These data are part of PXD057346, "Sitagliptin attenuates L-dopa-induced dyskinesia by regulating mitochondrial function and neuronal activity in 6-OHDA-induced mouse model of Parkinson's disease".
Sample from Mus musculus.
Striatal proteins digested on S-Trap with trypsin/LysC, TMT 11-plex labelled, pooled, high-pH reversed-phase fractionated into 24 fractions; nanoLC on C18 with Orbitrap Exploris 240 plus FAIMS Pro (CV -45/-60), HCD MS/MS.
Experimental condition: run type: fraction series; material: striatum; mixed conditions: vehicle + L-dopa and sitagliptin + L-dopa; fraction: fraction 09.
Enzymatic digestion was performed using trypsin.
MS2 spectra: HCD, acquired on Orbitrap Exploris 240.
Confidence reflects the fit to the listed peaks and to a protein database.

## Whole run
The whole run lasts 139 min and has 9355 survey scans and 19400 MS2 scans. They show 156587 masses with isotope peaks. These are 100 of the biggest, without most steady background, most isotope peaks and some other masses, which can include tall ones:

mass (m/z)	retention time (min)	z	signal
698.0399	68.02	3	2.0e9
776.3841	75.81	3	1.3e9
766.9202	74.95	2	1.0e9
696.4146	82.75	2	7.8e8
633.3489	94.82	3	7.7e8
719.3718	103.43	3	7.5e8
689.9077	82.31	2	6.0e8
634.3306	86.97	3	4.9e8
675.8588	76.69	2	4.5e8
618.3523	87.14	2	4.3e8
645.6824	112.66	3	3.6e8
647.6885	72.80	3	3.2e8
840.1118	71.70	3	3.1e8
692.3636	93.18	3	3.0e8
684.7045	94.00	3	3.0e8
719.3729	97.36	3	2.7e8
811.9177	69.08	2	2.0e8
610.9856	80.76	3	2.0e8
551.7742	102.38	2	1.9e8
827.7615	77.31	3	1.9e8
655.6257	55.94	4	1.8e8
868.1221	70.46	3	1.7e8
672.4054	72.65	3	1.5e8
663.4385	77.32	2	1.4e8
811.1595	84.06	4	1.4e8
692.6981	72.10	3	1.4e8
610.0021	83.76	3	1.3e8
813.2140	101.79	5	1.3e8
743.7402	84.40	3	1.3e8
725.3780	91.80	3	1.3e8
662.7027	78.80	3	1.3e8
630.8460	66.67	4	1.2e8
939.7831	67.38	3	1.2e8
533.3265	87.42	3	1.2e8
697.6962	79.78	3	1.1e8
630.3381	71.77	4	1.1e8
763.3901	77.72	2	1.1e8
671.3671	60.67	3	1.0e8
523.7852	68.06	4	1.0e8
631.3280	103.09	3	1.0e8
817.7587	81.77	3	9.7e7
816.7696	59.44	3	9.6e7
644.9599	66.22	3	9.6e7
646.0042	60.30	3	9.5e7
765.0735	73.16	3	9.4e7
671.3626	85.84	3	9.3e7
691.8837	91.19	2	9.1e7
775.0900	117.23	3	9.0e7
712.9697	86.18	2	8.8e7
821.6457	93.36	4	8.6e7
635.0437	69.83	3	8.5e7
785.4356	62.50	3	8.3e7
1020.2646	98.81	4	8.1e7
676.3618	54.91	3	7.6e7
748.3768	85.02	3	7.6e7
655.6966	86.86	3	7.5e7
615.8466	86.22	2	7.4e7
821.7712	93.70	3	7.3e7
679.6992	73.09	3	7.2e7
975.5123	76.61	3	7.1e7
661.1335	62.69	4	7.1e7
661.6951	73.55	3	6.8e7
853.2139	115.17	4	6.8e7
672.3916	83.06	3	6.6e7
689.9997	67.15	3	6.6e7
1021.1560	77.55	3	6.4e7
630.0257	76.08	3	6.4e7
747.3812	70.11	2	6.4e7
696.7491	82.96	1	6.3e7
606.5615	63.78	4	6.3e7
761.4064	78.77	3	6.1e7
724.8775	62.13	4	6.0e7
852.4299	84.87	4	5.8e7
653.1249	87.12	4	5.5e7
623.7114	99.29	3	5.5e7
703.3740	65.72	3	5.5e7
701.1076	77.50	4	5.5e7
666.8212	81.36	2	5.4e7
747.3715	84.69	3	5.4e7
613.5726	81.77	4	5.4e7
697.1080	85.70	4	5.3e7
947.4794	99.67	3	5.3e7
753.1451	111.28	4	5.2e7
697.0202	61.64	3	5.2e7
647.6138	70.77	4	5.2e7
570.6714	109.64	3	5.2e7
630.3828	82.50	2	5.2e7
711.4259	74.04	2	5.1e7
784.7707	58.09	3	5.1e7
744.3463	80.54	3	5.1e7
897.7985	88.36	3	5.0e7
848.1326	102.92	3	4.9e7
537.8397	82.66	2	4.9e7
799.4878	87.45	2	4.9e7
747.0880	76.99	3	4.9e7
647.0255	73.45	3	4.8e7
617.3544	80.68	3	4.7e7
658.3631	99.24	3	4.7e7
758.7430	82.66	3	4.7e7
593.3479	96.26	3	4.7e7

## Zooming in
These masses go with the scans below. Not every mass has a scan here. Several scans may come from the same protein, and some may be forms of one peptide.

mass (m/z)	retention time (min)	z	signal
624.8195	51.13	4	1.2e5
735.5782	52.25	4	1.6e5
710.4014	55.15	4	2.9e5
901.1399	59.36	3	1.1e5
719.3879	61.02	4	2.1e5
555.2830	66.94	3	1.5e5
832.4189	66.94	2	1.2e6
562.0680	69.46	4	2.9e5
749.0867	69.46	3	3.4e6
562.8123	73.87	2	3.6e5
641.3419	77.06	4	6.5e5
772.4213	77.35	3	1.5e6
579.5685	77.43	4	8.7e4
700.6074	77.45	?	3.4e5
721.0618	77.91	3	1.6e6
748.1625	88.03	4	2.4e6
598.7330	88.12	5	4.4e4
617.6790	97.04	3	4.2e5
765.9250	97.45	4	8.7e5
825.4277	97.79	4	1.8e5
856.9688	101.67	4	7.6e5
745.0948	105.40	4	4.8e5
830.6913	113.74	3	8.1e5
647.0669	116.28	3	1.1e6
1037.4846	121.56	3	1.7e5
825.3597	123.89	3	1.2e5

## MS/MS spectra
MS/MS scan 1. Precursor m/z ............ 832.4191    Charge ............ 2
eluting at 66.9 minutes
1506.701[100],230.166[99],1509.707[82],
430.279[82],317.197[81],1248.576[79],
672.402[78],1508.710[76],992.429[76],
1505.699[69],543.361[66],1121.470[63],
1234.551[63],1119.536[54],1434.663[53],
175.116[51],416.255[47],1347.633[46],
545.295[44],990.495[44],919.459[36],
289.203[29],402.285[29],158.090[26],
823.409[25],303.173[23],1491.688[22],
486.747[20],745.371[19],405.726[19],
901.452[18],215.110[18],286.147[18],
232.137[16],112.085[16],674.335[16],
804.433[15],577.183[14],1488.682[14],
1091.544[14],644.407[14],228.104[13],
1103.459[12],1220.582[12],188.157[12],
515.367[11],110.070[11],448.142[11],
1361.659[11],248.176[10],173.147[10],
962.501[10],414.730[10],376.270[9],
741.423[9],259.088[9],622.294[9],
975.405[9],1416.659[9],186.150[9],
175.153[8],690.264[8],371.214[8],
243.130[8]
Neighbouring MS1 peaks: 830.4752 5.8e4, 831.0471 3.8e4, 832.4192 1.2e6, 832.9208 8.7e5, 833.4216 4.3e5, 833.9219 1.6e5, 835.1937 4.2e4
Explained peaks:
  175.116 y_1
  232.137 y_2
  303.173 y_3
  416.255 y_4
  545.295 y_5
  674.335 y_6
  745.371 y_7
  992.429 y_9
  1121.470 y_10
  1234.551 y_11
  1347.633 y_12
  317.197 b_1
  430.279 b_2
  543.361 b_3
  672.402 b_4
  919.459 b_6
  990.495 b_7
  1119.536 b_8
  1248.576 b_9
  1361.659 b_10
  158.090 y_1-NH3
  215.110 y_2-NH3
  286.147 y_3-NH3
  975.405 y_9-NH3
  1103.459 y_10-H2O
  901.452 b_6-H2O
  289.203 a_1
  402.285 a_2
  515.367 a_3
  644.407 a_4
  962.501 a_7
  1091.544 a_8
  1220.582 a_9
  823.409 precursor-H2O++
  243.130 int. LE
  259.088 int. EE
  448.142 int. EC[Carbamidomethyl]SA
  112.085 imm R-NH3
  230.166 cleaved tag
Top hit: [TMT6plex]-SLLEC[Carbamidomethyl]SAEEIAGR, 99%
From: E3 ubiquitin-protein ligase UBR2 (Ubr2, Q6WKZ8)

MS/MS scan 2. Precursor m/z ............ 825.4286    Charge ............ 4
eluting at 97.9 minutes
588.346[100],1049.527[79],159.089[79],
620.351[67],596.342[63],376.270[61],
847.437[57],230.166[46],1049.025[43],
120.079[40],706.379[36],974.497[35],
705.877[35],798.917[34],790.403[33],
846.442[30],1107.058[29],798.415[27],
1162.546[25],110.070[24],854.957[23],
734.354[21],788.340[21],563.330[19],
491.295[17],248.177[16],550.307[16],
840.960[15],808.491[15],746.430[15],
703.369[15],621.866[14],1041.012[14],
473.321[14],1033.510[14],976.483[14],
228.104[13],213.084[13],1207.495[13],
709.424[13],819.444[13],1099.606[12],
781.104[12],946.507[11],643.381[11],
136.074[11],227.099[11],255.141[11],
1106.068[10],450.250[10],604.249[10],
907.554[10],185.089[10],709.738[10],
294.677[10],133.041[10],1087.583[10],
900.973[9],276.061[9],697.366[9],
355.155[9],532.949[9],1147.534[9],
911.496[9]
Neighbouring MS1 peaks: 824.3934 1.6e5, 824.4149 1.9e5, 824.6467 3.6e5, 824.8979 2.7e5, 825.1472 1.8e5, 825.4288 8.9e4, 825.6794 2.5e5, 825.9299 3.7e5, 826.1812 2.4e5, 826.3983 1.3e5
Explained peaks:
  376.270 y_1
  491.295 y_2
  588.346 y_3
  294.677 y_3++
  703.369 y_4
  790.403 y_5
  976.483 y_6
  1099.606 b_7
  550.307 b_7++
  705.877 b_10++
  798.415 b_12++
  854.957 b_13++
  911.496 b_14++
  1049.025 b_16++
  697.366 b_10-NH3++
  846.442 b_13-NH3++
  133.041 imm C(cam)
  159.089 imm W
  230.166 cleaved tag
  706.379 b_10++ 13C
  798.917 b_12++ 13C
  1049.527 b_16++ 13C
Top hit: [TMT6plex]-RIMRPTDVPDQGLLC[Carbamidomethyl]DLLWSDPDK[TMT6plex], 90%
From: Serine/threonine-protein phosphatase PP1-alpha catalytic subunit (Ppp1ca, P62137) (or a close relative)

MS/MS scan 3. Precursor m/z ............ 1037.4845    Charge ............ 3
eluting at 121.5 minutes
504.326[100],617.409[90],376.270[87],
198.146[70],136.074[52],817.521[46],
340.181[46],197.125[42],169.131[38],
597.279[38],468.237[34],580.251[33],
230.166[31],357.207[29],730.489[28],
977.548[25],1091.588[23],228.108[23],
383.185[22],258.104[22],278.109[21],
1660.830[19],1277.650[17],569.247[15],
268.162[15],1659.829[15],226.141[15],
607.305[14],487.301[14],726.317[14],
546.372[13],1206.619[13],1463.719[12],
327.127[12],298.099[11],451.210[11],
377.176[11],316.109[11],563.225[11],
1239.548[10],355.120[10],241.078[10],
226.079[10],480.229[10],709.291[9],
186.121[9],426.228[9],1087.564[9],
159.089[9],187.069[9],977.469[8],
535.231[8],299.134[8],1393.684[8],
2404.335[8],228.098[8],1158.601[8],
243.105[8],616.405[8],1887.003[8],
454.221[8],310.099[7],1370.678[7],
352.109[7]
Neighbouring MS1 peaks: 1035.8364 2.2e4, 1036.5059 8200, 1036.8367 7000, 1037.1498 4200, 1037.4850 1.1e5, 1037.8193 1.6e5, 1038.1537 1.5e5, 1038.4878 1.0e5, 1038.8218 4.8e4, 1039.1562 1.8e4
Explained peaks: none made
Top hit: no reliable match

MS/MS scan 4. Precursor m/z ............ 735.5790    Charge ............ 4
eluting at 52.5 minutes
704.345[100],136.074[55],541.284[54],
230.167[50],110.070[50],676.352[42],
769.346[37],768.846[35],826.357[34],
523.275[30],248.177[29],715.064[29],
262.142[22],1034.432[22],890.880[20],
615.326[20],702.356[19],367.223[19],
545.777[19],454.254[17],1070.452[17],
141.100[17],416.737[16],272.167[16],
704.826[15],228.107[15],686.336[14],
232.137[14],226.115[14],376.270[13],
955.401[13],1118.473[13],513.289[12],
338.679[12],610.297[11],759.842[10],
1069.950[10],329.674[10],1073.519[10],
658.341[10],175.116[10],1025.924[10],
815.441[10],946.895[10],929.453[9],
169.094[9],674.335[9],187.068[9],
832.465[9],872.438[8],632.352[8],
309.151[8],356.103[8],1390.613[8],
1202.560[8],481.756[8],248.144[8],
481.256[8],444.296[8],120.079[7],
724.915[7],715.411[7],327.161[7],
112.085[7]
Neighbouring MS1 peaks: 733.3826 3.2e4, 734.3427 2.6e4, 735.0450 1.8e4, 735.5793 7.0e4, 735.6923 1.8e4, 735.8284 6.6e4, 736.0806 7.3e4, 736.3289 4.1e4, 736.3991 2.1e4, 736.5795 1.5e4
Explained peaks:
  175.116 y_1
  232.137 y_2
  632.352 y_5
  832.465 y_7
  416.737 y_7++
  481.256 y_8++
  545.777 y_9++
  610.297 y_10++
  768.846 y_13++
  826.357 y_14++
  890.880 y_15++
  955.401 y_16++
  1034.432 y_18++
  1069.950 y_19++
  1118.473 y_20++
  367.223 b_1
  454.254 b_2
  541.284 b_3
  704.345 b_4
  872.438 b_6
  929.453 b_7
  615.326 y_5-NH3
  702.356 y_6-NH3
  815.441 y_7-NH3
  1073.519 y_9-NH3
  1202.560 y_10-NH3
  1390.613 y_12-NH3
  759.842 y_13-H2O++
  946.895 y_16-NH3++
  1025.924 y_18-NH3++
  523.275 b_3-H2O
  262.142 b_3-H2O++
  686.336 b_4-H2O
  513.289 a_3
  676.352 a_4
  141.100 int. PA-CO
  169.094 int. PA
  187.068 int. EG
  226.115 int. PAG
  327.161 int. PAGT
  110.070 imm H
  112.085 imm R-NH3
  120.079 imm F
  136.074 imm Y
  230.167 cleaved tag
  481.756 y_8++ 13C
  769.346 y_13++ 13C
  1070.452 y_19++ 13C
Top hit: [TMT6plex]-HSSYPAGTEEDEGMEEELSPFRGR, 99%
From: Bcl2-associated agonist of cell death (Bad, Q61337)

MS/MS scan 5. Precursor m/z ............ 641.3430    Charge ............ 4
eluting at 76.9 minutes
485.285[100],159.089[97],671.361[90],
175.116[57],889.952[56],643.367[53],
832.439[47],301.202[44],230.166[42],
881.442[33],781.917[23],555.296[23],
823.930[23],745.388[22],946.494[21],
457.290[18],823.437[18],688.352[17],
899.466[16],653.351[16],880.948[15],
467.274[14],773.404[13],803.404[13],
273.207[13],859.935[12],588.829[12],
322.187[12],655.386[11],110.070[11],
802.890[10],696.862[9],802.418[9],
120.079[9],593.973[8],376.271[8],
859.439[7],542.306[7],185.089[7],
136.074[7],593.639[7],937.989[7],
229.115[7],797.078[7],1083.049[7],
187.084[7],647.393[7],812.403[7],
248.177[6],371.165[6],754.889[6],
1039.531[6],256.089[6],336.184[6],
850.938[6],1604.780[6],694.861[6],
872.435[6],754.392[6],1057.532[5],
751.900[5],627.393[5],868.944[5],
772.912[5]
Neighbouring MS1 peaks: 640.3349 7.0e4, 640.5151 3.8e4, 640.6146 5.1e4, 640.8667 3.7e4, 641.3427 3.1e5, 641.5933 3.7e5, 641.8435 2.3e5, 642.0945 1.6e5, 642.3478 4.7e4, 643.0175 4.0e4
Explained peaks:
  175.116 y_1
  647.393 y_3
  588.829 y_7++
  653.351 y_8++
  696.862 y_9++
  781.917 y_11++
  832.439 y_12++
  555.296 y_12+++
  889.952 y_13++
  593.639 y_13+++
  946.494 y_14++
  1039.531 y_15++
  1083.049 y_16++
  301.202 b_1
  485.285 b_3
  671.361 b_4
  899.466 b_6
  1057.532 b_8
  688.352 y_9-NH3++
  772.912 y_11-H2O++
  773.404 y_11-NH3++
  823.437 y_12-H2O++
  823.930 y_12-NH3++
  880.948 y_13-H2O++
  881.442 y_13-NH3++
  937.989 y_14-NH3++
  467.274 b_3-H2O
  273.207 a_1
  457.290 a_3
  643.367 a_4
  185.089 int. PS
  229.115 int. ID
  371.165 int. PSW
  159.089 imm W
  230.166 cleaved tag
  593.973 y_13+++ 13C
Top hit: [TMT6plex]-APSWIDTGLSEMRLEK[TMT6plex]DR, 99%
From: Alpha-crystallin B chain (Cryab, P23927)

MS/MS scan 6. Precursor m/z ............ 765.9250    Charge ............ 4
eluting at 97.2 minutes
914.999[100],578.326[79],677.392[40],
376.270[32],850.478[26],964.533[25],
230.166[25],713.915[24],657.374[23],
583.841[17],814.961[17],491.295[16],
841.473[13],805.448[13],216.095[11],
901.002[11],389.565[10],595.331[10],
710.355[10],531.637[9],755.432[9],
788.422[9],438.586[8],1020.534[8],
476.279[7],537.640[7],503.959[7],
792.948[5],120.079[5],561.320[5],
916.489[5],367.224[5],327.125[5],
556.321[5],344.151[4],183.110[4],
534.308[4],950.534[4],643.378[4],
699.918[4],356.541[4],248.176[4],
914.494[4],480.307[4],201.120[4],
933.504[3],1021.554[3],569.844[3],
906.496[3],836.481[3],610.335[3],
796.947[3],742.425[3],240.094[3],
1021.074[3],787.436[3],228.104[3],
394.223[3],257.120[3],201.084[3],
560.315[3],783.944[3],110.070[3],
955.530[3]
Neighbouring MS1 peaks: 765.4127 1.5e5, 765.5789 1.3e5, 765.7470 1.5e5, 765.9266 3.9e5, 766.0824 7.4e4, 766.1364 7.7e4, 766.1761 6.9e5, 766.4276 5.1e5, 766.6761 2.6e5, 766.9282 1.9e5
Explained peaks:
  376.270 y_1
  491.295 y_2
  578.326 y_3
  677.392 y_4
  805.448 y_5
  933.504 y_6
  1020.534 y_7
  367.224 b_1
  480.307 b_2
  595.331 b_3
  710.355 b_4
  534.308 b_5++
  356.541 b_5+++
  583.841 b_6++
  389.565 b_6+++
  657.374 b_7++
  438.586 b_7+++
  713.915 b_8++
  476.279 b_8+++
  814.961 b_10++
  850.478 b_11++
  914.999 b_12++
  610.335 b_12+++
  964.533 b_13++
  1021.074 b_14++
  560.315 y_3-H2O
  787.436 y_5-H2O
  788.422 y_5-NH3
  394.223 y_5-H2O++
  755.432 b_9-H2O++
  841.473 b_11-H2O++
  955.530 b_13-H2O++
  183.110 int. IS-H2O
  201.084 int. AE
  201.120 int. IS
  216.095 int. SQ
  257.120 int. QQ
  344.151 int. SQQ
  110.070 imm H
  120.079 imm F
  230.166 cleaved tag
Top hit: [TMT6plex]-HIDDK[TMT6plex]VFLTTAEVISQQVSDK[TMT6plex], 99%
From: NADP-dependent malic enzyme (Me1, P06801)

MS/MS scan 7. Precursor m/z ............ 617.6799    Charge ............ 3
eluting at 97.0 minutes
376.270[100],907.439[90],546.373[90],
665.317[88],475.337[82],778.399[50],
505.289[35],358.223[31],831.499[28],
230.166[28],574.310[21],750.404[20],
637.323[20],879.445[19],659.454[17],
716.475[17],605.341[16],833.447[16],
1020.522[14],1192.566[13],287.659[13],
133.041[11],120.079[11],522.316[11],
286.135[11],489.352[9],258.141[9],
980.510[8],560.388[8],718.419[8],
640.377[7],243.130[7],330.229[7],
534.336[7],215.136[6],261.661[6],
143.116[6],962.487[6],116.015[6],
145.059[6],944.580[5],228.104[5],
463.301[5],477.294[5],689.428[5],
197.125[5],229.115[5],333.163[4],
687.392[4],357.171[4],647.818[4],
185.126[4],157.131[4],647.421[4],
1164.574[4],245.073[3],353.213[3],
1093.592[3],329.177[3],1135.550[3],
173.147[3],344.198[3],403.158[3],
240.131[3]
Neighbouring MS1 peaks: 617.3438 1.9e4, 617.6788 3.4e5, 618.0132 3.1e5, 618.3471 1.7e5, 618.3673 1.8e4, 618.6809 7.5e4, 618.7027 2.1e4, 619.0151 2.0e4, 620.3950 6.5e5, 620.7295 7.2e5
Explained peaks:
  376.270 y_1
  475.337 y_2
  546.373 y_3
  659.454 y_4
  716.475 y_5
  831.499 y_6
  944.580 y_7
  358.223 b_1
  505.289 b_2
  665.317 b_3
  778.399 b_4
  907.439 b_5
  1020.522 b_6
  1135.550 b_7
  1192.566 b_8
  330.229 a_1
  477.294 a_2
  637.323 a_3
  750.404 a_4
  879.445 a_5
  1164.574 a_8
  157.131 int. LA-CO
  185.126 int. LA
  215.136 int. LE-CO
  229.115 int. LN[Deamidated]
  243.130 int. LE
  286.135 int. LN[Deamidated]G
  357.171 int. N[Deamidated]GLA
  403.158 int. C[Carbamidomethyl]LE
  120.079 imm F
  133.041 imm C(cam)
  230.166 cleaved tag
Top hit: [TMT6plex]-QFC[Carbamidomethyl]LELN[Deamidated]GLAVK[TMT6plex], 99%
From: MOB-like protein phocein (Mob4, Q6PEB6)

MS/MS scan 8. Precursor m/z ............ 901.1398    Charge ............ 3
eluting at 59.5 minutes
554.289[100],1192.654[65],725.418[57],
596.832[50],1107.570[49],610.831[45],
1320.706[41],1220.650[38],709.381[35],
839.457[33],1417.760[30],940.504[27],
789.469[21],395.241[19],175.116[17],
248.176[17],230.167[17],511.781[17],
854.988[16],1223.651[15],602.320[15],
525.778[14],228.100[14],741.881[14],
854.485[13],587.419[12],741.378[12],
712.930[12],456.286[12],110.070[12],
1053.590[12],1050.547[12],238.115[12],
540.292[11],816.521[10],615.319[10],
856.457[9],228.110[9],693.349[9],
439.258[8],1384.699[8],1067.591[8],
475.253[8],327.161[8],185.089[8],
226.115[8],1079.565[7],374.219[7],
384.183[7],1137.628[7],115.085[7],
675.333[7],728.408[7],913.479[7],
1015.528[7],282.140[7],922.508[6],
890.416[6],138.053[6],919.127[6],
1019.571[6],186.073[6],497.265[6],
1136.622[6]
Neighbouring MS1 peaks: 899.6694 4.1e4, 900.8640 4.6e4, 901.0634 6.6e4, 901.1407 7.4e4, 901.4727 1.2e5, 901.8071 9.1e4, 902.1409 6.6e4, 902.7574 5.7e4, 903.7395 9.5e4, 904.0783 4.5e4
Explained peaks:
  175.116 y_1
  456.286 y_4
  725.418 y_7
  839.457 y_8
  940.504 y_9
  1053.590 y_10
  1384.699 y_13
  741.378 y_14++
  587.419 b_1
  789.469 b_3
  395.241 b_3++
  475.253 b_4++
  1050.547 b_5
  525.778 b_5++
  1107.570 b_6
  554.289 b_6++
  1220.650 b_7
  610.831 b_7++
  439.258 y_4-NH3
  1136.622 y_11-CH4SO
  1223.651 y_12-CH4SO
  1320.706 y_13-CH4SO
  1417.760 y_14-CH4SO
  709.381 y_14-CH4SO++
  602.320 b_7-NH3++
  1192.654 a_7
  185.089 int. PS
  282.140 int. PPS
  384.183 int. TNPA
  230.167 cleaved tag
  741.881 y_14++ 13C
  1137.628 y_11-CH4SO 13C
Top hit: [TMT6plex]-K[TMT6plex]SDC[Carbamidomethyl]TGLPPSM[Oxidation]LTNPATPLAR, 99%
From: PiggyBac transposable element-derived protein 5 (Pgbd5, D3YZI9)

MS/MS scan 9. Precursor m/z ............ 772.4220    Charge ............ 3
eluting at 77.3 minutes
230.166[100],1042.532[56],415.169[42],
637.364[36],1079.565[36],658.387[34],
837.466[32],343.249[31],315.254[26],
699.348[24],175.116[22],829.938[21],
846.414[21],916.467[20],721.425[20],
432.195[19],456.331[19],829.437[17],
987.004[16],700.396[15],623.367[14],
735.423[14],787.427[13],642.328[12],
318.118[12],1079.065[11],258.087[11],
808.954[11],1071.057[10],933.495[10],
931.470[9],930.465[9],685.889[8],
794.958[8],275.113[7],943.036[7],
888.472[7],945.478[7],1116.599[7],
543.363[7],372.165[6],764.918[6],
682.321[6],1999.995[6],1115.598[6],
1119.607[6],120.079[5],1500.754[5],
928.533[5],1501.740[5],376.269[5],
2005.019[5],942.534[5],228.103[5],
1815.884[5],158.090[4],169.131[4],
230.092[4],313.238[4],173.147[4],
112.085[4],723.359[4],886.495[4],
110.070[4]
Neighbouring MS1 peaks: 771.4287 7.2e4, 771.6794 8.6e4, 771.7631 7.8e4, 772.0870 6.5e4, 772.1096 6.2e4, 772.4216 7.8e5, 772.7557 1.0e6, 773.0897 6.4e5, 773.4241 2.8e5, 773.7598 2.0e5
Explained peaks:
  175.116 y_1
  432.195 y_3
  642.328 y_5
  699.348 y_6
  846.414 y_7
  945.478 y_8
  1042.532 y_9
  700.396 y_10++
  764.918 y_11++
  829.437 y_12++
  930.465 y_14++
  987.004 y_15++
  343.249 b_1
  456.331 b_2
  543.363 b_3
  658.387 b_4
  787.427 b_5
  916.467 b_6
  637.364 b_7++
  685.889 b_8++
  735.423 b_9++
  808.954 b_10++
  837.466 b_11++
  942.534 b_13++
  158.090 y_1-NH3
  318.118 y_2-NH3
  415.169 y_3-NH3
  682.321 y_6-NH3
  315.254 a_1
  888.472 a_6
  230.092 int. PC[Carbamidomethyl]-CO
  258.087 int. PC[Carbamidomethyl]
  112.085 imm R-NH3
  120.079 imm F
  230.166 cleaved tag
  829.938 y_12++ 13C
  943.036 b_13++ 13C
Top hit: [TMT6plex]-ILSDEEK[TMT6plex]PVFGPLPC[Carbamidomethyl]R, 99%
From: E3 ubiquitin-protein ligase UBR2 (Ubr2, Q6WKZ8)

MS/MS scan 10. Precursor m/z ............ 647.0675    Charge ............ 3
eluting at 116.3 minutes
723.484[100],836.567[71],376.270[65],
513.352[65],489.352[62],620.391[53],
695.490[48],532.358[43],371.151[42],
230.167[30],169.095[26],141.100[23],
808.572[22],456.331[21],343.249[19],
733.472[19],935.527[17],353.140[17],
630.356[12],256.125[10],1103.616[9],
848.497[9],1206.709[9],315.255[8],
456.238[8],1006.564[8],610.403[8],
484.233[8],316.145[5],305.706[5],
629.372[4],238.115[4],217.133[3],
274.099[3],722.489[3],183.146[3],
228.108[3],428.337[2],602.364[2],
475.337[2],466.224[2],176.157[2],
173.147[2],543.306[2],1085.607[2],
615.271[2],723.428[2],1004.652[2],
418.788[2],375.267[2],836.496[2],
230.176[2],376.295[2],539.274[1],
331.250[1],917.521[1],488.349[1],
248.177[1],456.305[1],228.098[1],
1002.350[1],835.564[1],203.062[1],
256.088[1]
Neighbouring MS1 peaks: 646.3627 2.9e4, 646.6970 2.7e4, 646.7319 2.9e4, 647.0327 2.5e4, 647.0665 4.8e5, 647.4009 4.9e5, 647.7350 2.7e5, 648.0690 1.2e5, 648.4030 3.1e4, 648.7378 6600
Explained peaks:
  376.270 y_1
  489.352 y_2
  620.391 y_3
  733.472 y_4
  848.497 y_5
  935.527 y_6
  1006.564 y_7
  1103.616 y_8
  343.249 b_1
  456.331 b_2
  513.352 b_3
  610.403 b_4
  723.484 b_5
  836.567 b_6
  1004.652 b_8
  1206.709 b_10
  917.521 y_6-H2O
  1085.607 y_8-H2O
  543.306 y_8-H2O++
  315.255 a_1
  428.337 a_2
  695.490 a_5
  808.572 a_6
  141.100 int. PA-CO
  169.095 int. PA
  203.062 int. SD
  238.115 int. PAS-H2O
  256.088 int. ASD-H2O
  256.125 int. PAS
  274.099 int. ASD
  316.145 int. SDL
  371.151 int. PASD
  484.233 int. PASDL
  615.271 int. PASDLM
  230.167 cleaved tag
Top hit: [TMT6plex]-LLGPLLPASDLMLK[TMT6plex], 99%
From: Glucocorticoid-induced transcript 1 protein (Glcci1, Q8K3I9)

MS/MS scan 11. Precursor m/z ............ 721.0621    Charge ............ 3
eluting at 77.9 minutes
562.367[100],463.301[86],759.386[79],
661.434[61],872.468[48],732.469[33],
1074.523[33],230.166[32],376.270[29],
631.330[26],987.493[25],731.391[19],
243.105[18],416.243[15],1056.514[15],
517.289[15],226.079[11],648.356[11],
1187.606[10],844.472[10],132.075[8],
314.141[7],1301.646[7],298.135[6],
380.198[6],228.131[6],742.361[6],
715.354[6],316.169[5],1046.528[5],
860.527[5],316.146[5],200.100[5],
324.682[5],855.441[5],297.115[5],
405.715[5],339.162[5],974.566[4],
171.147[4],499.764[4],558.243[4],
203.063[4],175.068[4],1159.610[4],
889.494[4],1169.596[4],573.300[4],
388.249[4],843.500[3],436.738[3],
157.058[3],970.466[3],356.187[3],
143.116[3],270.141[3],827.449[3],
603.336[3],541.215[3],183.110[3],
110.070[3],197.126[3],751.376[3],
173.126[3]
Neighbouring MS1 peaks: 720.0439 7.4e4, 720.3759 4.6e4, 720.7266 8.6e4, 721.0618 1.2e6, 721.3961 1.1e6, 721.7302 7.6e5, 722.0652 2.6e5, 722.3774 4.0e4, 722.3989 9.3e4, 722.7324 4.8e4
Explained peaks:
  376.270 y_1
  463.301 y_2
  562.367 y_3
  661.434 y_4
  732.469 y_5
  860.527 y_6
  974.566 y_7
  416.243 b_1
  517.289 b_2
  631.330 b_3
  759.386 b_4
  872.468 b_5
  987.493 b_6
  1074.523 b_7
  1187.606 b_8
  1301.646 b_9
  843.500 y_6-NH3
  742.361 b_4-NH3
  855.441 b_5-NH3
  970.466 b_6-NH3
  1056.514 b_7-H2O
  1169.596 b_8-H2O
  388.249 a_1
  603.336 a_3
  731.391 a_4
  844.472 a_5
  1046.528 a_7
  1159.610 a_8
  175.068 int. N[Deamidated]S-CO
  200.100 int. QA
  203.063 int. N[Deamidated]S
  228.131 int. LN
  243.105 int. NQ
  298.135 int. LN[Deamidated]S-H2O
  314.141 int. NQA
  316.146 int. LN[Deamidated]S
  356.187 int. NQL
  230.166 cleaved tag
Top hit: [TMT6plex]-WTNQLN[Deamidated]SLNQAVVSK[TMT6plex], 99%
From: COP9 signalosome complex subunit 2 (Cops2, P61202)

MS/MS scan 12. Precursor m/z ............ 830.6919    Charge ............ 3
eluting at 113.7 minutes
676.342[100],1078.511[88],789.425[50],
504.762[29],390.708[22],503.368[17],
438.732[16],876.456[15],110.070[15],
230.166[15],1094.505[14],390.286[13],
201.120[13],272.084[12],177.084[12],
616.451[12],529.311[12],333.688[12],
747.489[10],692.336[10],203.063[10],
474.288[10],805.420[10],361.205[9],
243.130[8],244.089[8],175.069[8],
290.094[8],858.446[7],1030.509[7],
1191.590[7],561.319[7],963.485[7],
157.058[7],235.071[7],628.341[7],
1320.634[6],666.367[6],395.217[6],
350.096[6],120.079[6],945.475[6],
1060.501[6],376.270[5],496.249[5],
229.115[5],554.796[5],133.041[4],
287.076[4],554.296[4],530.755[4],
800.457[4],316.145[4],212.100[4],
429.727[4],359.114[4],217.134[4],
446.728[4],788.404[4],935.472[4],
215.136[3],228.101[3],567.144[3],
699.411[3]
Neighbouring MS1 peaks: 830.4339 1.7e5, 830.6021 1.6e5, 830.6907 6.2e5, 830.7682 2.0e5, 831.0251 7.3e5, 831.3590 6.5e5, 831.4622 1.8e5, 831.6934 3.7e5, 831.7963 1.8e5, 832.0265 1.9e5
Explained peaks:
  177.084 y_2
  361.205 b_1
  474.288 b_2
  561.319 b_3
  676.342 b_4
  789.425 b_5
  876.456 b_6
  963.485 b_7
  1078.511 b_8
  1191.590 b_9
  1320.634 b_10
  858.446 b_6-H2O
  945.475 b_7-H2O
  1060.501 b_8-H2O
  157.058 int. SS-H2O
  175.069 int. SS
  201.120 int. IS
  203.063 int. SD
  215.136 int. IE-CO
  229.115 int. DI
  235.071 int. SM[Oxidation]
  243.130 int. IE
  244.089 int. DQ
  272.084 int. SSD-H2O
  290.094 int. SSD
  316.145 int. ISD
  350.096 int. SM[Oxidation]D
  359.114 int. DQD
  133.041 imm C(cam)
  230.166 cleaved tag
Top hit: [TMT6plex]-MISDISSDIEALGC[Carbamidomethyl]SM[Oxidation]DQDSA, 99%
From: Cerebral cavernous malformations protein 2 homolog (Ccm2, Q8K2Y9)

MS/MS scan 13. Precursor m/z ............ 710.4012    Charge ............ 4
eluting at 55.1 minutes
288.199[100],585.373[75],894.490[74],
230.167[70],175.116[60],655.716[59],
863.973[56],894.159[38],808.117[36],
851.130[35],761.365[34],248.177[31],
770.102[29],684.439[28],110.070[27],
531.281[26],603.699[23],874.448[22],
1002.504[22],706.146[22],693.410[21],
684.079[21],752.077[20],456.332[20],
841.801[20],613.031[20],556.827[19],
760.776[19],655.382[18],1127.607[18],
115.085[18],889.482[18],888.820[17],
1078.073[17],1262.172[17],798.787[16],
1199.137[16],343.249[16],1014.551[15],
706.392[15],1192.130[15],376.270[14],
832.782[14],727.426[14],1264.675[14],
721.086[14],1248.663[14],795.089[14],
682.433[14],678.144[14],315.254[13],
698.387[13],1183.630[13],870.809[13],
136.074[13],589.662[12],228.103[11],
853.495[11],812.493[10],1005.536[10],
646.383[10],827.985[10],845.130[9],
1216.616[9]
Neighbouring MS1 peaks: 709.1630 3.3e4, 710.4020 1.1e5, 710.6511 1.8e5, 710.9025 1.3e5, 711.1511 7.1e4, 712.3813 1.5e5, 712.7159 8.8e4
Explained peaks:
  175.116 y_1
  288.199 y_2
  531.281 y_4
  761.365 y_6
  874.448 y_7
  1002.504 y_8
  863.973 y_13++
  1078.073 y_17++
  1127.607 y_18++
  752.077 y_18+++
  1192.130 y_19++
  795.089 y_19+++
  1248.663 y_20++
  832.782 y_20+++
  343.249 b_1
  456.332 b_2
  585.373 b_3
  684.439 b_4
  812.493 b_5
  556.827 b_8++
  613.031 b_13+++
  655.716 b_14+++
  693.410 b_15+++
  770.102 b_17+++
  808.117 b_18+++
  851.130 b_19+++
  888.820 b_20+++
  1005.536 y_16-NH3++
  315.254 a_1
  706.146 precursor-NH3++++
  853.495 int. PGK[TMT6plex]NVQ
  230.167 cleaved tag
  706.392 precursor-NH3++++ 13C
Top hit: [TMT6plex]-LLEVQGSRPGK[TMT6plex]NVQLTENEIR, 99%
From: Serine/threonine-protein phosphatase PP1-alpha catalytic subunit (Ppp1ca, P62137)

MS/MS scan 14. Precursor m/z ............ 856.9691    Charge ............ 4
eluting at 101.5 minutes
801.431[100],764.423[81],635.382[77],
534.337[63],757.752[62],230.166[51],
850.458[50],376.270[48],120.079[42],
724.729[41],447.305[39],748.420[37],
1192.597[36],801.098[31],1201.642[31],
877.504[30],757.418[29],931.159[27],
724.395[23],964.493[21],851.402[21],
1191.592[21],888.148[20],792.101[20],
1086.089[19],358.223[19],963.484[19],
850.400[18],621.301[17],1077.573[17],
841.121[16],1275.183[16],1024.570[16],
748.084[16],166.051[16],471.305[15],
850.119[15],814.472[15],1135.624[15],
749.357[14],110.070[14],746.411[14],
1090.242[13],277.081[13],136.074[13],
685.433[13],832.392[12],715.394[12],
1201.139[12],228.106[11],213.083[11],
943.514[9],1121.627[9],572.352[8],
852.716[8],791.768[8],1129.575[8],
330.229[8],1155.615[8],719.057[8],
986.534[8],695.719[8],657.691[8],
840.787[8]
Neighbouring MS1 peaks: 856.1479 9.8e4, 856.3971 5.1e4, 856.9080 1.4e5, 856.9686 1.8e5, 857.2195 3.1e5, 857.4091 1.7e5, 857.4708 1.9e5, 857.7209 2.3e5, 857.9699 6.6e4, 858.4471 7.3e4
Explained peaks:
  376.270 y_1
  447.305 y_2
  534.337 y_3
  635.382 y_4
  764.423 y_5
  877.504 y_6
  1024.570 y_7
  1155.615 y_8
  358.223 b_1
  471.305 b_2
  572.352 b_3
  685.433 b_4
  814.472 b_5
  943.514 b_6
  1129.575 b_8
  657.691 b_13+++
  1086.089 b_15++
  724.395 b_15+++
  1135.624 b_16++
  757.418 b_16+++
  1201.139 b_17++
  801.098 b_17+++
  850.119 b_18+++
  746.411 y_5-H2O
  1077.573 b_15-NH3++
  330.229 a_1
  852.716 precursor-NH3++++
  120.079 imm F
  230.166 cleaved tag
  724.729 b_15+++ 13C
  757.752 b_16+++ 13C
  1201.642 b_17++ 13C
Top hit: [TMT6plex]-QITIEEGEQRAK[TMT6plex]ELSVMFIETSAK[TMT6plex], 99%
From: Ras-related protein Rab-6B (Rab6b, P61294)

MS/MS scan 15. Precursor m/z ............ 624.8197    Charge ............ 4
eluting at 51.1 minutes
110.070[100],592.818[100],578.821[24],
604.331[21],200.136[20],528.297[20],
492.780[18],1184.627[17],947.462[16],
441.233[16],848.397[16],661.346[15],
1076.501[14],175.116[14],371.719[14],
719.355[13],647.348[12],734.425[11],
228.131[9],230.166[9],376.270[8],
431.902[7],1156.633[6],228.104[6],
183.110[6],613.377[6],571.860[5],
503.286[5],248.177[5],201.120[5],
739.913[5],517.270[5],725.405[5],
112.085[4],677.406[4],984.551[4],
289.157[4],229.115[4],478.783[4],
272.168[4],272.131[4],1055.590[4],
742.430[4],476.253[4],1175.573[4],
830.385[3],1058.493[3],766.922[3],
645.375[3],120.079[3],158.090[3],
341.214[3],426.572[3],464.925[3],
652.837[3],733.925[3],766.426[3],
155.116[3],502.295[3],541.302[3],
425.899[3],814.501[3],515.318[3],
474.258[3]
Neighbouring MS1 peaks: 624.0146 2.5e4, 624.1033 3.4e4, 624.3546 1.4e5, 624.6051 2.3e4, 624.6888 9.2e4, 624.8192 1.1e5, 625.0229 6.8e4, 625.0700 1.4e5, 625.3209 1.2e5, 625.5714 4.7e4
Explained peaks:
  175.116 y_1
  289.157 y_2
  503.286 y_4
  604.331 y_5
  719.355 y_6
  848.397 y_7
  947.462 y_8
  1076.501 y_9
  1175.573 y_10
  742.430 b_4
  371.719 b_4++
  984.551 b_6
  492.780 b_6++
  1055.590 b_7
  528.297 b_7++
  1184.627 b_8
  592.818 b_8++
  661.346 b_9++
  441.233 b_9+++
  474.258 b_10+++
  517.270 b_11+++
  158.090 y_1-NH3
  272.131 y_2-NH3
  830.385 y_7-H2O
  1058.493 y_9-H2O
  725.405 b_4-NH3
  652.837 b_9-NH3++
  1156.633 a_8
  200.136 int. LN-CO
  201.120 int. DL-CO
  228.131 int. LN
  229.115 int. DL
  110.070 imm H
  112.085 imm R-NH3
  230.166 cleaved tag
Top hit: [TMT6plex]-LRQDLEAEHVEVEDTTLNR, 99%
From: BolA-like protein 2 (Bola2, Q8BGS2)

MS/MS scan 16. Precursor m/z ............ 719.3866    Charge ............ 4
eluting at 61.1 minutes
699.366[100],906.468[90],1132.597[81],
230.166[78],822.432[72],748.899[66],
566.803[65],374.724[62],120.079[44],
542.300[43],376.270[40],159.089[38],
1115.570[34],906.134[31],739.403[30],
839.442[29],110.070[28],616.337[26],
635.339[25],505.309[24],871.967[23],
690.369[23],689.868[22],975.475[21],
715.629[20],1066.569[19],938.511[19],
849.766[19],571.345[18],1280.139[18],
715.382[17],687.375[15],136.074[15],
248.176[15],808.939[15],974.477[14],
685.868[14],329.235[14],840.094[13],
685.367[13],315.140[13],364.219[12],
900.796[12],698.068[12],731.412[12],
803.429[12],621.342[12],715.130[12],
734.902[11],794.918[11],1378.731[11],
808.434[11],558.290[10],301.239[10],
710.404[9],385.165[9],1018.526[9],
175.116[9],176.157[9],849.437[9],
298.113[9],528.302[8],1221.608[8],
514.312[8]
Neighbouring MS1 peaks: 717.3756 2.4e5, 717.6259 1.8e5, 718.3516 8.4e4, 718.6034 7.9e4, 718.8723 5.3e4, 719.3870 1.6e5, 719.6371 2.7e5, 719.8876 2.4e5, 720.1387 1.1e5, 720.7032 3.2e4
Explained peaks:
  376.270 y_1
  505.309 y_2
  374.724 y_4++
  1132.597 y_8
  566.803 y_8++
  616.337 y_9++
  1378.731 y_10
  689.868 y_10++
  739.403 y_11++
  803.429 y_12++
  849.437 y_20+++
  329.235 b_1
  514.312 b_3
  364.219 b_5++
  542.300 b_8++
  635.339 b_9++
  699.366 b_10++
  748.899 b_11++
  822.432 b_12++
  871.967 b_13++
  731.412 y_4-NH3
  1018.526 y_7-NH3
  1115.570 y_8-NH3
  558.290 y_8-NH3++
  794.918 y_12-NH3++
  710.404 b_5-NH3
  839.442 b_6-NH3
  938.511 b_7-NH3
  1066.569 b_8-NH3
  301.239 a_1
  715.130 precursor-NH3++++
  315.140 int. QW
  385.165 int. PSAE
  120.079 imm F
  159.089 imm W
  230.166 cleaved tag
  690.369 y_10++ 13C
  715.382 precursor-NH3++++ 13C
  715.629 precursor-NH3++++ 13C2
  849.766 y_20+++ 13C
Top hit: [TMT6plex]-VGQGREVQWQVFVPSAESREK[TMT6plex], 99%
From: Nischarin (Nisch, Q80TM9)

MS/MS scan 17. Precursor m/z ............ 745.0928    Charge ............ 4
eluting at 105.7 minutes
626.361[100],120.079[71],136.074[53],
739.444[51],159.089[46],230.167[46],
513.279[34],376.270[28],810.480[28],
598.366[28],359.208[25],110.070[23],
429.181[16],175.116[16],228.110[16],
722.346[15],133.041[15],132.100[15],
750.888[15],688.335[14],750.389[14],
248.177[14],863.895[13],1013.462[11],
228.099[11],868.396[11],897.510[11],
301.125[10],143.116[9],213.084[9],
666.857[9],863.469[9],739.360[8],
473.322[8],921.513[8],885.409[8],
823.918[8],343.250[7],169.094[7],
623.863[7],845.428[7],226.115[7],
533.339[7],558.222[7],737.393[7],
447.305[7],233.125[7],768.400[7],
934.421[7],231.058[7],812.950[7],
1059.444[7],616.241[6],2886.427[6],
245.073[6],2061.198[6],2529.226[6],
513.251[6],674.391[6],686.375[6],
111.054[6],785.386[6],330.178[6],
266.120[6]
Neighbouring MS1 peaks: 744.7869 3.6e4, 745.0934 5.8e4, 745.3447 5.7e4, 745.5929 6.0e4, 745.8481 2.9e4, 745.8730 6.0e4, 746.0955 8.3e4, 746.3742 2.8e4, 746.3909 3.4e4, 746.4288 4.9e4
Explained peaks:
  132.100 y_1
  785.386 y_7
  359.208 b_1
  513.279 b_3
  626.361 b_4
  739.444 b_5
  810.480 b_6
  897.510 b_7
  598.366 a_4
  169.094 int. PA
  226.115 int. QP
  231.058 int. DD
  266.120 int. HQ
  301.125 int. YH
  429.181 int. YHQ
  558.222 int. EYHQ
  616.241 int. WEYH
  110.070 imm H
  120.079 imm F
  133.041 imm C(cam)
  136.074 imm Y
  159.089 imm W
  230.167 cleaved tag
Top hit: [TMT6plex]-EPGLLASC[Carbamidomethyl]SDDGEVAFWEYHQPAGL, 90%
From: Probable cytosolic iron-sulfur protein assembly protein CIAO1 (Ciao1, Q99KN2)

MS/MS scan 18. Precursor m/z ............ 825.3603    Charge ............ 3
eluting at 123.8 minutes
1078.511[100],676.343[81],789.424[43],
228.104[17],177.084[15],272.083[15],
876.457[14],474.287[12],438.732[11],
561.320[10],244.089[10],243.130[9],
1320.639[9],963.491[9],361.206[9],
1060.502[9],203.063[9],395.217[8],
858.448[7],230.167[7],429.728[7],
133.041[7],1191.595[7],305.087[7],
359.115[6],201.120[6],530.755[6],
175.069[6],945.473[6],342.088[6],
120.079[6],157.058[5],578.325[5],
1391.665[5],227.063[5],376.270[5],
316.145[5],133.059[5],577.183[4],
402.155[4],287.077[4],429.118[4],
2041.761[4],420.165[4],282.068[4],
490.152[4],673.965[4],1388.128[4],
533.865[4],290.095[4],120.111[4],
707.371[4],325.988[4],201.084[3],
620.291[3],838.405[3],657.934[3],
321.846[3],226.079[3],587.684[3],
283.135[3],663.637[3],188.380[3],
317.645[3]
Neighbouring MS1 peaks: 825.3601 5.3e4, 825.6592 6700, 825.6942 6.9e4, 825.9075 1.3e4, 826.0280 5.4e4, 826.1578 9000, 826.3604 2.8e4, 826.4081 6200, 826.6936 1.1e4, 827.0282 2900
Against scan 12, this peptide measures about 15.99 Da lighter. Shared peaks include scan 12's b_4, b_5, b_6, b_7, b_8, b_9, b_10 and y_2.
Explained peaks:
  177.084 y_2
  420.165 y_4
  361.206 b_1
  474.287 b_2
  561.320 b_3
  676.343 b_4
  789.424 b_5
  876.457 b_6
  963.491 b_7
  1078.511 b_8
  1191.595 b_9
  1320.639 b_10
  1391.665 b_11
  402.155 y_4-H2O
  858.448 b_6-H2O
  945.473 b_7-H2O
  1060.502 b_8-H2O
  157.058 int. SS-H2O
  175.069 int. SS
  201.084 int. EA
  201.120 int. IS
  203.063 int. SD
  243.130 int. IE
  244.089 int. DQ
  272.083 int. SSD-H2O
  287.077 int. GC[Carbamidomethyl]S-H2O
  290.095 int. SSD
  305.087 int. GC[Carbamidomethyl]S
  316.145 int. ISD
  359.115 int. DQD
  490.152 int. MDQD
  133.041 imm C(cam)
  230.167 cleaved tag
Top hit: [TMT6plex]-MISDISSDIEALGC[Carbamidomethyl]SMDQDSA, 99%
From: Cerebral cavernous malformations protein 2 homolog (Ccm2, Q8K2Y9)

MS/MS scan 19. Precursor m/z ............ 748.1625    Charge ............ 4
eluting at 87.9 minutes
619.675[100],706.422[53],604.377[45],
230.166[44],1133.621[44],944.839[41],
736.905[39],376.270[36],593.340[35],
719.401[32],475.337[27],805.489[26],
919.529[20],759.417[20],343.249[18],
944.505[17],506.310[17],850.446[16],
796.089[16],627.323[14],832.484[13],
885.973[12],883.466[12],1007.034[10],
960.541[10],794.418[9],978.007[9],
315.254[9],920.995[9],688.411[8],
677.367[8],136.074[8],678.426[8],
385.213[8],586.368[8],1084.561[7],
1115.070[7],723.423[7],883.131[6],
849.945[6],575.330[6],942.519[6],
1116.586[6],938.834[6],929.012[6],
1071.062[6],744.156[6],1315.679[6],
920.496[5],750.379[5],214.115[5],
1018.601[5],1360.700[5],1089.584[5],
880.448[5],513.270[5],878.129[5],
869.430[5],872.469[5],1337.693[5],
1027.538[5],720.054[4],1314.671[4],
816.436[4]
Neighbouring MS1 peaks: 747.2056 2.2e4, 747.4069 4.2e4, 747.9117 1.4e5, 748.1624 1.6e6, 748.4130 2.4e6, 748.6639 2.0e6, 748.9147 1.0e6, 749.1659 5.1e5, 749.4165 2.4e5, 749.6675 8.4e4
Explained peaks:
  376.270 y_1
  475.337 y_2
  604.377 y_3
  719.401 y_4
  832.484 y_5
  960.541 y_6
  1089.584 y_7
  736.905 y_10++
  794.418 y_11++
  872.469 y_12++
  929.012 y_13++
  619.675 y_13+++
  883.131 y_20+++
  343.249 b_1
  506.310 b_2
  593.340 b_3
  706.422 b_4
  805.489 b_5
  919.529 b_6
  1018.601 b_7
  1133.621 b_8
  759.417 b_11++
  816.436 b_12++
  677.367 b_15+++
  720.054 b_16+++
  796.089 b_18+++
  586.368 y_3-H2O
  920.496 y_13-NH3++
  978.007 y_14-NH3++
  1027.538 y_15-NH3++
  1084.561 y_16-NH3++
  1315.679 y_20-NH3++
  575.330 b_3-H2O
  688.411 b_4-H2O
  1116.586 b_8-NH3
  885.973 b_13-NH3++
  942.519 b_14-NH3++
  1007.034 b_15-NH3++
  1071.062 b_16-NH3++
  315.254 a_1
  678.426 a_4
  214.115 int. VN
  385.213 int. DLR
  513.270 int. NRIE
  136.074 imm Y
  230.166 cleaved tag
  883.466 y_20+++ 13C
  920.995 y_13-NH3++ 13C
Top hit: [TMT6plex]-LYSLVNVDLRDNRIEQLDEVK[TMT6plex], 99%
From: Nischarin (Nisch, Q80TM9)

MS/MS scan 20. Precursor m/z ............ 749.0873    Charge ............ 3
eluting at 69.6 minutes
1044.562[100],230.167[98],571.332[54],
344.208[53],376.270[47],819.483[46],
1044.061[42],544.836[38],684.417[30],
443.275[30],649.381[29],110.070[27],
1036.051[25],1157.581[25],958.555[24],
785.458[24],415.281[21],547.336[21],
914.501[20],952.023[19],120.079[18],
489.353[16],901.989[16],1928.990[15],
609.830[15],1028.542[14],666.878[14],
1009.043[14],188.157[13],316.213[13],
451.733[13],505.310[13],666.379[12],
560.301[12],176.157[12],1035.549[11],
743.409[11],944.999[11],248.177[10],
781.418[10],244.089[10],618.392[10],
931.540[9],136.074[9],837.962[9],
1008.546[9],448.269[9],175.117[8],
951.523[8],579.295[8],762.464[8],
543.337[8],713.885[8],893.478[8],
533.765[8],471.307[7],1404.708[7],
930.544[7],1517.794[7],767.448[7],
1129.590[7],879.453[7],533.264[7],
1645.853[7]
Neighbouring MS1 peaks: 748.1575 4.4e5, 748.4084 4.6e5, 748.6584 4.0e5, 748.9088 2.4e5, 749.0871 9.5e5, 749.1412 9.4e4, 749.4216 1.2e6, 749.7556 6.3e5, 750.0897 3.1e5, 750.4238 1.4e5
Explained peaks:
  376.270 y_1
  489.353 y_2
  649.381 y_3
  762.464 y_4
  819.483 y_5
  544.836 y_7++
  666.379 y_9++
  781.418 y_11++
  837.962 y_12++
  901.989 y_13++
  951.523 y_14++
  344.208 b_1
  443.275 b_2
  571.332 b_3
  684.417 b_4
  785.458 b_5
  914.501 b_6
  1028.542 b_7
  1157.581 b_8
  713.885 b_10++
  958.555 y_6-NH3
  893.478 y_13-NH3++
  767.448 b_5-H2O
  316.213 a_1
  415.281 a_2
  543.337 a_3
  1129.590 a_8
  743.409 precursor-NH3+++
  244.089 int. EN
  230.167 cleaved tag
  666.878 y_9++ 13C
Top hit: [TMT6plex]-NVQLTENEIRGLC[Carbamidomethyl]LK[TMT6plex], 99%
From: Serine/threonine-protein phosphatase PP1-alpha catalytic subunit (Ppp1ca, P62137)

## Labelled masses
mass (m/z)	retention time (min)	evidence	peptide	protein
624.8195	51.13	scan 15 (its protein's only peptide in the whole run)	[TMT6plex]-LRQDLEAEHVEVEDTTLNR	Bola2 (rests on one peptide)
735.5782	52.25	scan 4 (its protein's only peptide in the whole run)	[TMT6plex]-HSSYPAGTEEDEGMEEELSPFRGR	Bad (rests on one peptide)
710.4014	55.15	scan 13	[TMT6plex]-LLEVQGSRPGK[TMT6plex]NVQLTENEIR	Ppp1ca
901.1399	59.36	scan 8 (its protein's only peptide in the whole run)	[TMT6plex]-K[TMT6plex]SDC[Carbamidomethyl]TGLPPSM[Oxidation]LTNPATPLAR	Pgbd5 (rests on one peptide)
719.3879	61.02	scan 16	[TMT6plex]-VGQGREVQWQVFVPSAESREK[TMT6plex]	Nisch
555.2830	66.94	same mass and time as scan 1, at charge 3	[TMT6plex]-SLLEC[Carbamidomethyl]SAEEIAGR	Ubr2
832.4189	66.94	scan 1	[TMT6plex]-SLLEC[Carbamidomethyl]SAEEIAGR	Ubr2
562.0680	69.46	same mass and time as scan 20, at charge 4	[TMT6plex]-NVQLTENEIRGLC[Carbamidomethyl]LK[TMT6plex]	Ppp1ca
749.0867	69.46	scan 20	[TMT6plex]-NVQLTENEIRGLC[Carbamidomethyl]LK[TMT6plex]	Ppp1ca
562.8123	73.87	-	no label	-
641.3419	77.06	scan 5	[TMT6plex]-APSWIDTGLSEMRLEK[TMT6plex]DR	Cryab
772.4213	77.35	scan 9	[TMT6plex]-ILSDEEK[TMT6plex]PVFGPLPC[Carbamidomethyl]R	Ubr2
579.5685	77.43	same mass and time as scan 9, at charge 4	[TMT6plex]-ILSDEEK[TMT6plex]PVFGPLPC[Carbamidomethyl]R	Ubr2
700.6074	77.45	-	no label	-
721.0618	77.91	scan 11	[TMT6plex]-WTNQLN[Deamidated]SLNQAVVSK[TMT6plex]	Cops2
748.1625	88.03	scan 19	[TMT6plex]-LYSLVNVDLRDNRIEQLDEVK[TMT6plex]	Nisch
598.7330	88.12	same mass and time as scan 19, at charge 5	[TMT6plex]-LYSLVNVDLRDNRIEQLDEVK[TMT6plex]	Nisch
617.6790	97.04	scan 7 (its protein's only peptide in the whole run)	[TMT6plex]-QFC[Carbamidomethyl]LELN[Deamidated]GLAVK[TMT6plex]	Mob4 (rests on one peptide)
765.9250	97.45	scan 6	[TMT6plex]-HIDDK[TMT6plex]VFLTTAEVISQQVSDK[TMT6plex]	Me1
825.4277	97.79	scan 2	[TMT6plex]-RIMRPTDVPDQGLLC[Carbamidomethyl]DLLWSDPDK[TMT6plex]	Ppp1ca (or a close relative)
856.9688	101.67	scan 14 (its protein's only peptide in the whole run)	[TMT6plex]-QITIEEGEQRAK[TMT6plex]ELSVMFIETSAK[TMT6plex]	Rab6b (rests on one peptide)
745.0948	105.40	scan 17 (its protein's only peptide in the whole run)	[TMT6plex]-EPGLLASC[Carbamidomethyl]SDDGEVAFWEYHQPAGL	Ciao1 (rests on one peptide)
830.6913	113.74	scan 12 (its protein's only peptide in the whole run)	[TMT6plex]-MISDISSDIEALGC[Carbamidomethyl]SM[Oxidation]DQDSA	Ccm2 (rests on one peptide)
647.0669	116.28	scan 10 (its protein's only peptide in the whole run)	[TMT6plex]-LLGPLLPASDLMLK[TMT6plex]	Glcci1 (rests on one peptide)
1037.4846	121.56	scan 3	no label	-
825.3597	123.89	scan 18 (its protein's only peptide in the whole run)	[TMT6plex]-MISDISSDIEALGC[Carbamidomethyl]SMDQDSA	Ccm2 (rests on one peptide)

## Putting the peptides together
- Scans 1 and 9: 2 peptides of E3 ubiquitin-protein ligase UBR2 (Ubr2, Q6WKZ8). These scans cover residues 15-27 and 1346-1361 of its 1755 residues.
- Scans 2, 13 and 20: 3 peptides of Serine/threonine-protein phosphatase PP1-alpha catalytic subunit (Ppp1ca, P62137). These scans cover residues 16-41 and 188-211 of its 330 residues. 1 of the peptides could also come from a close relative.
- Scans 16 and 19: 2 peptides of Nischarin (Nisch, Q80TM9). These scans cover residues 378-398 and 1550-1570 of its 1593 residues.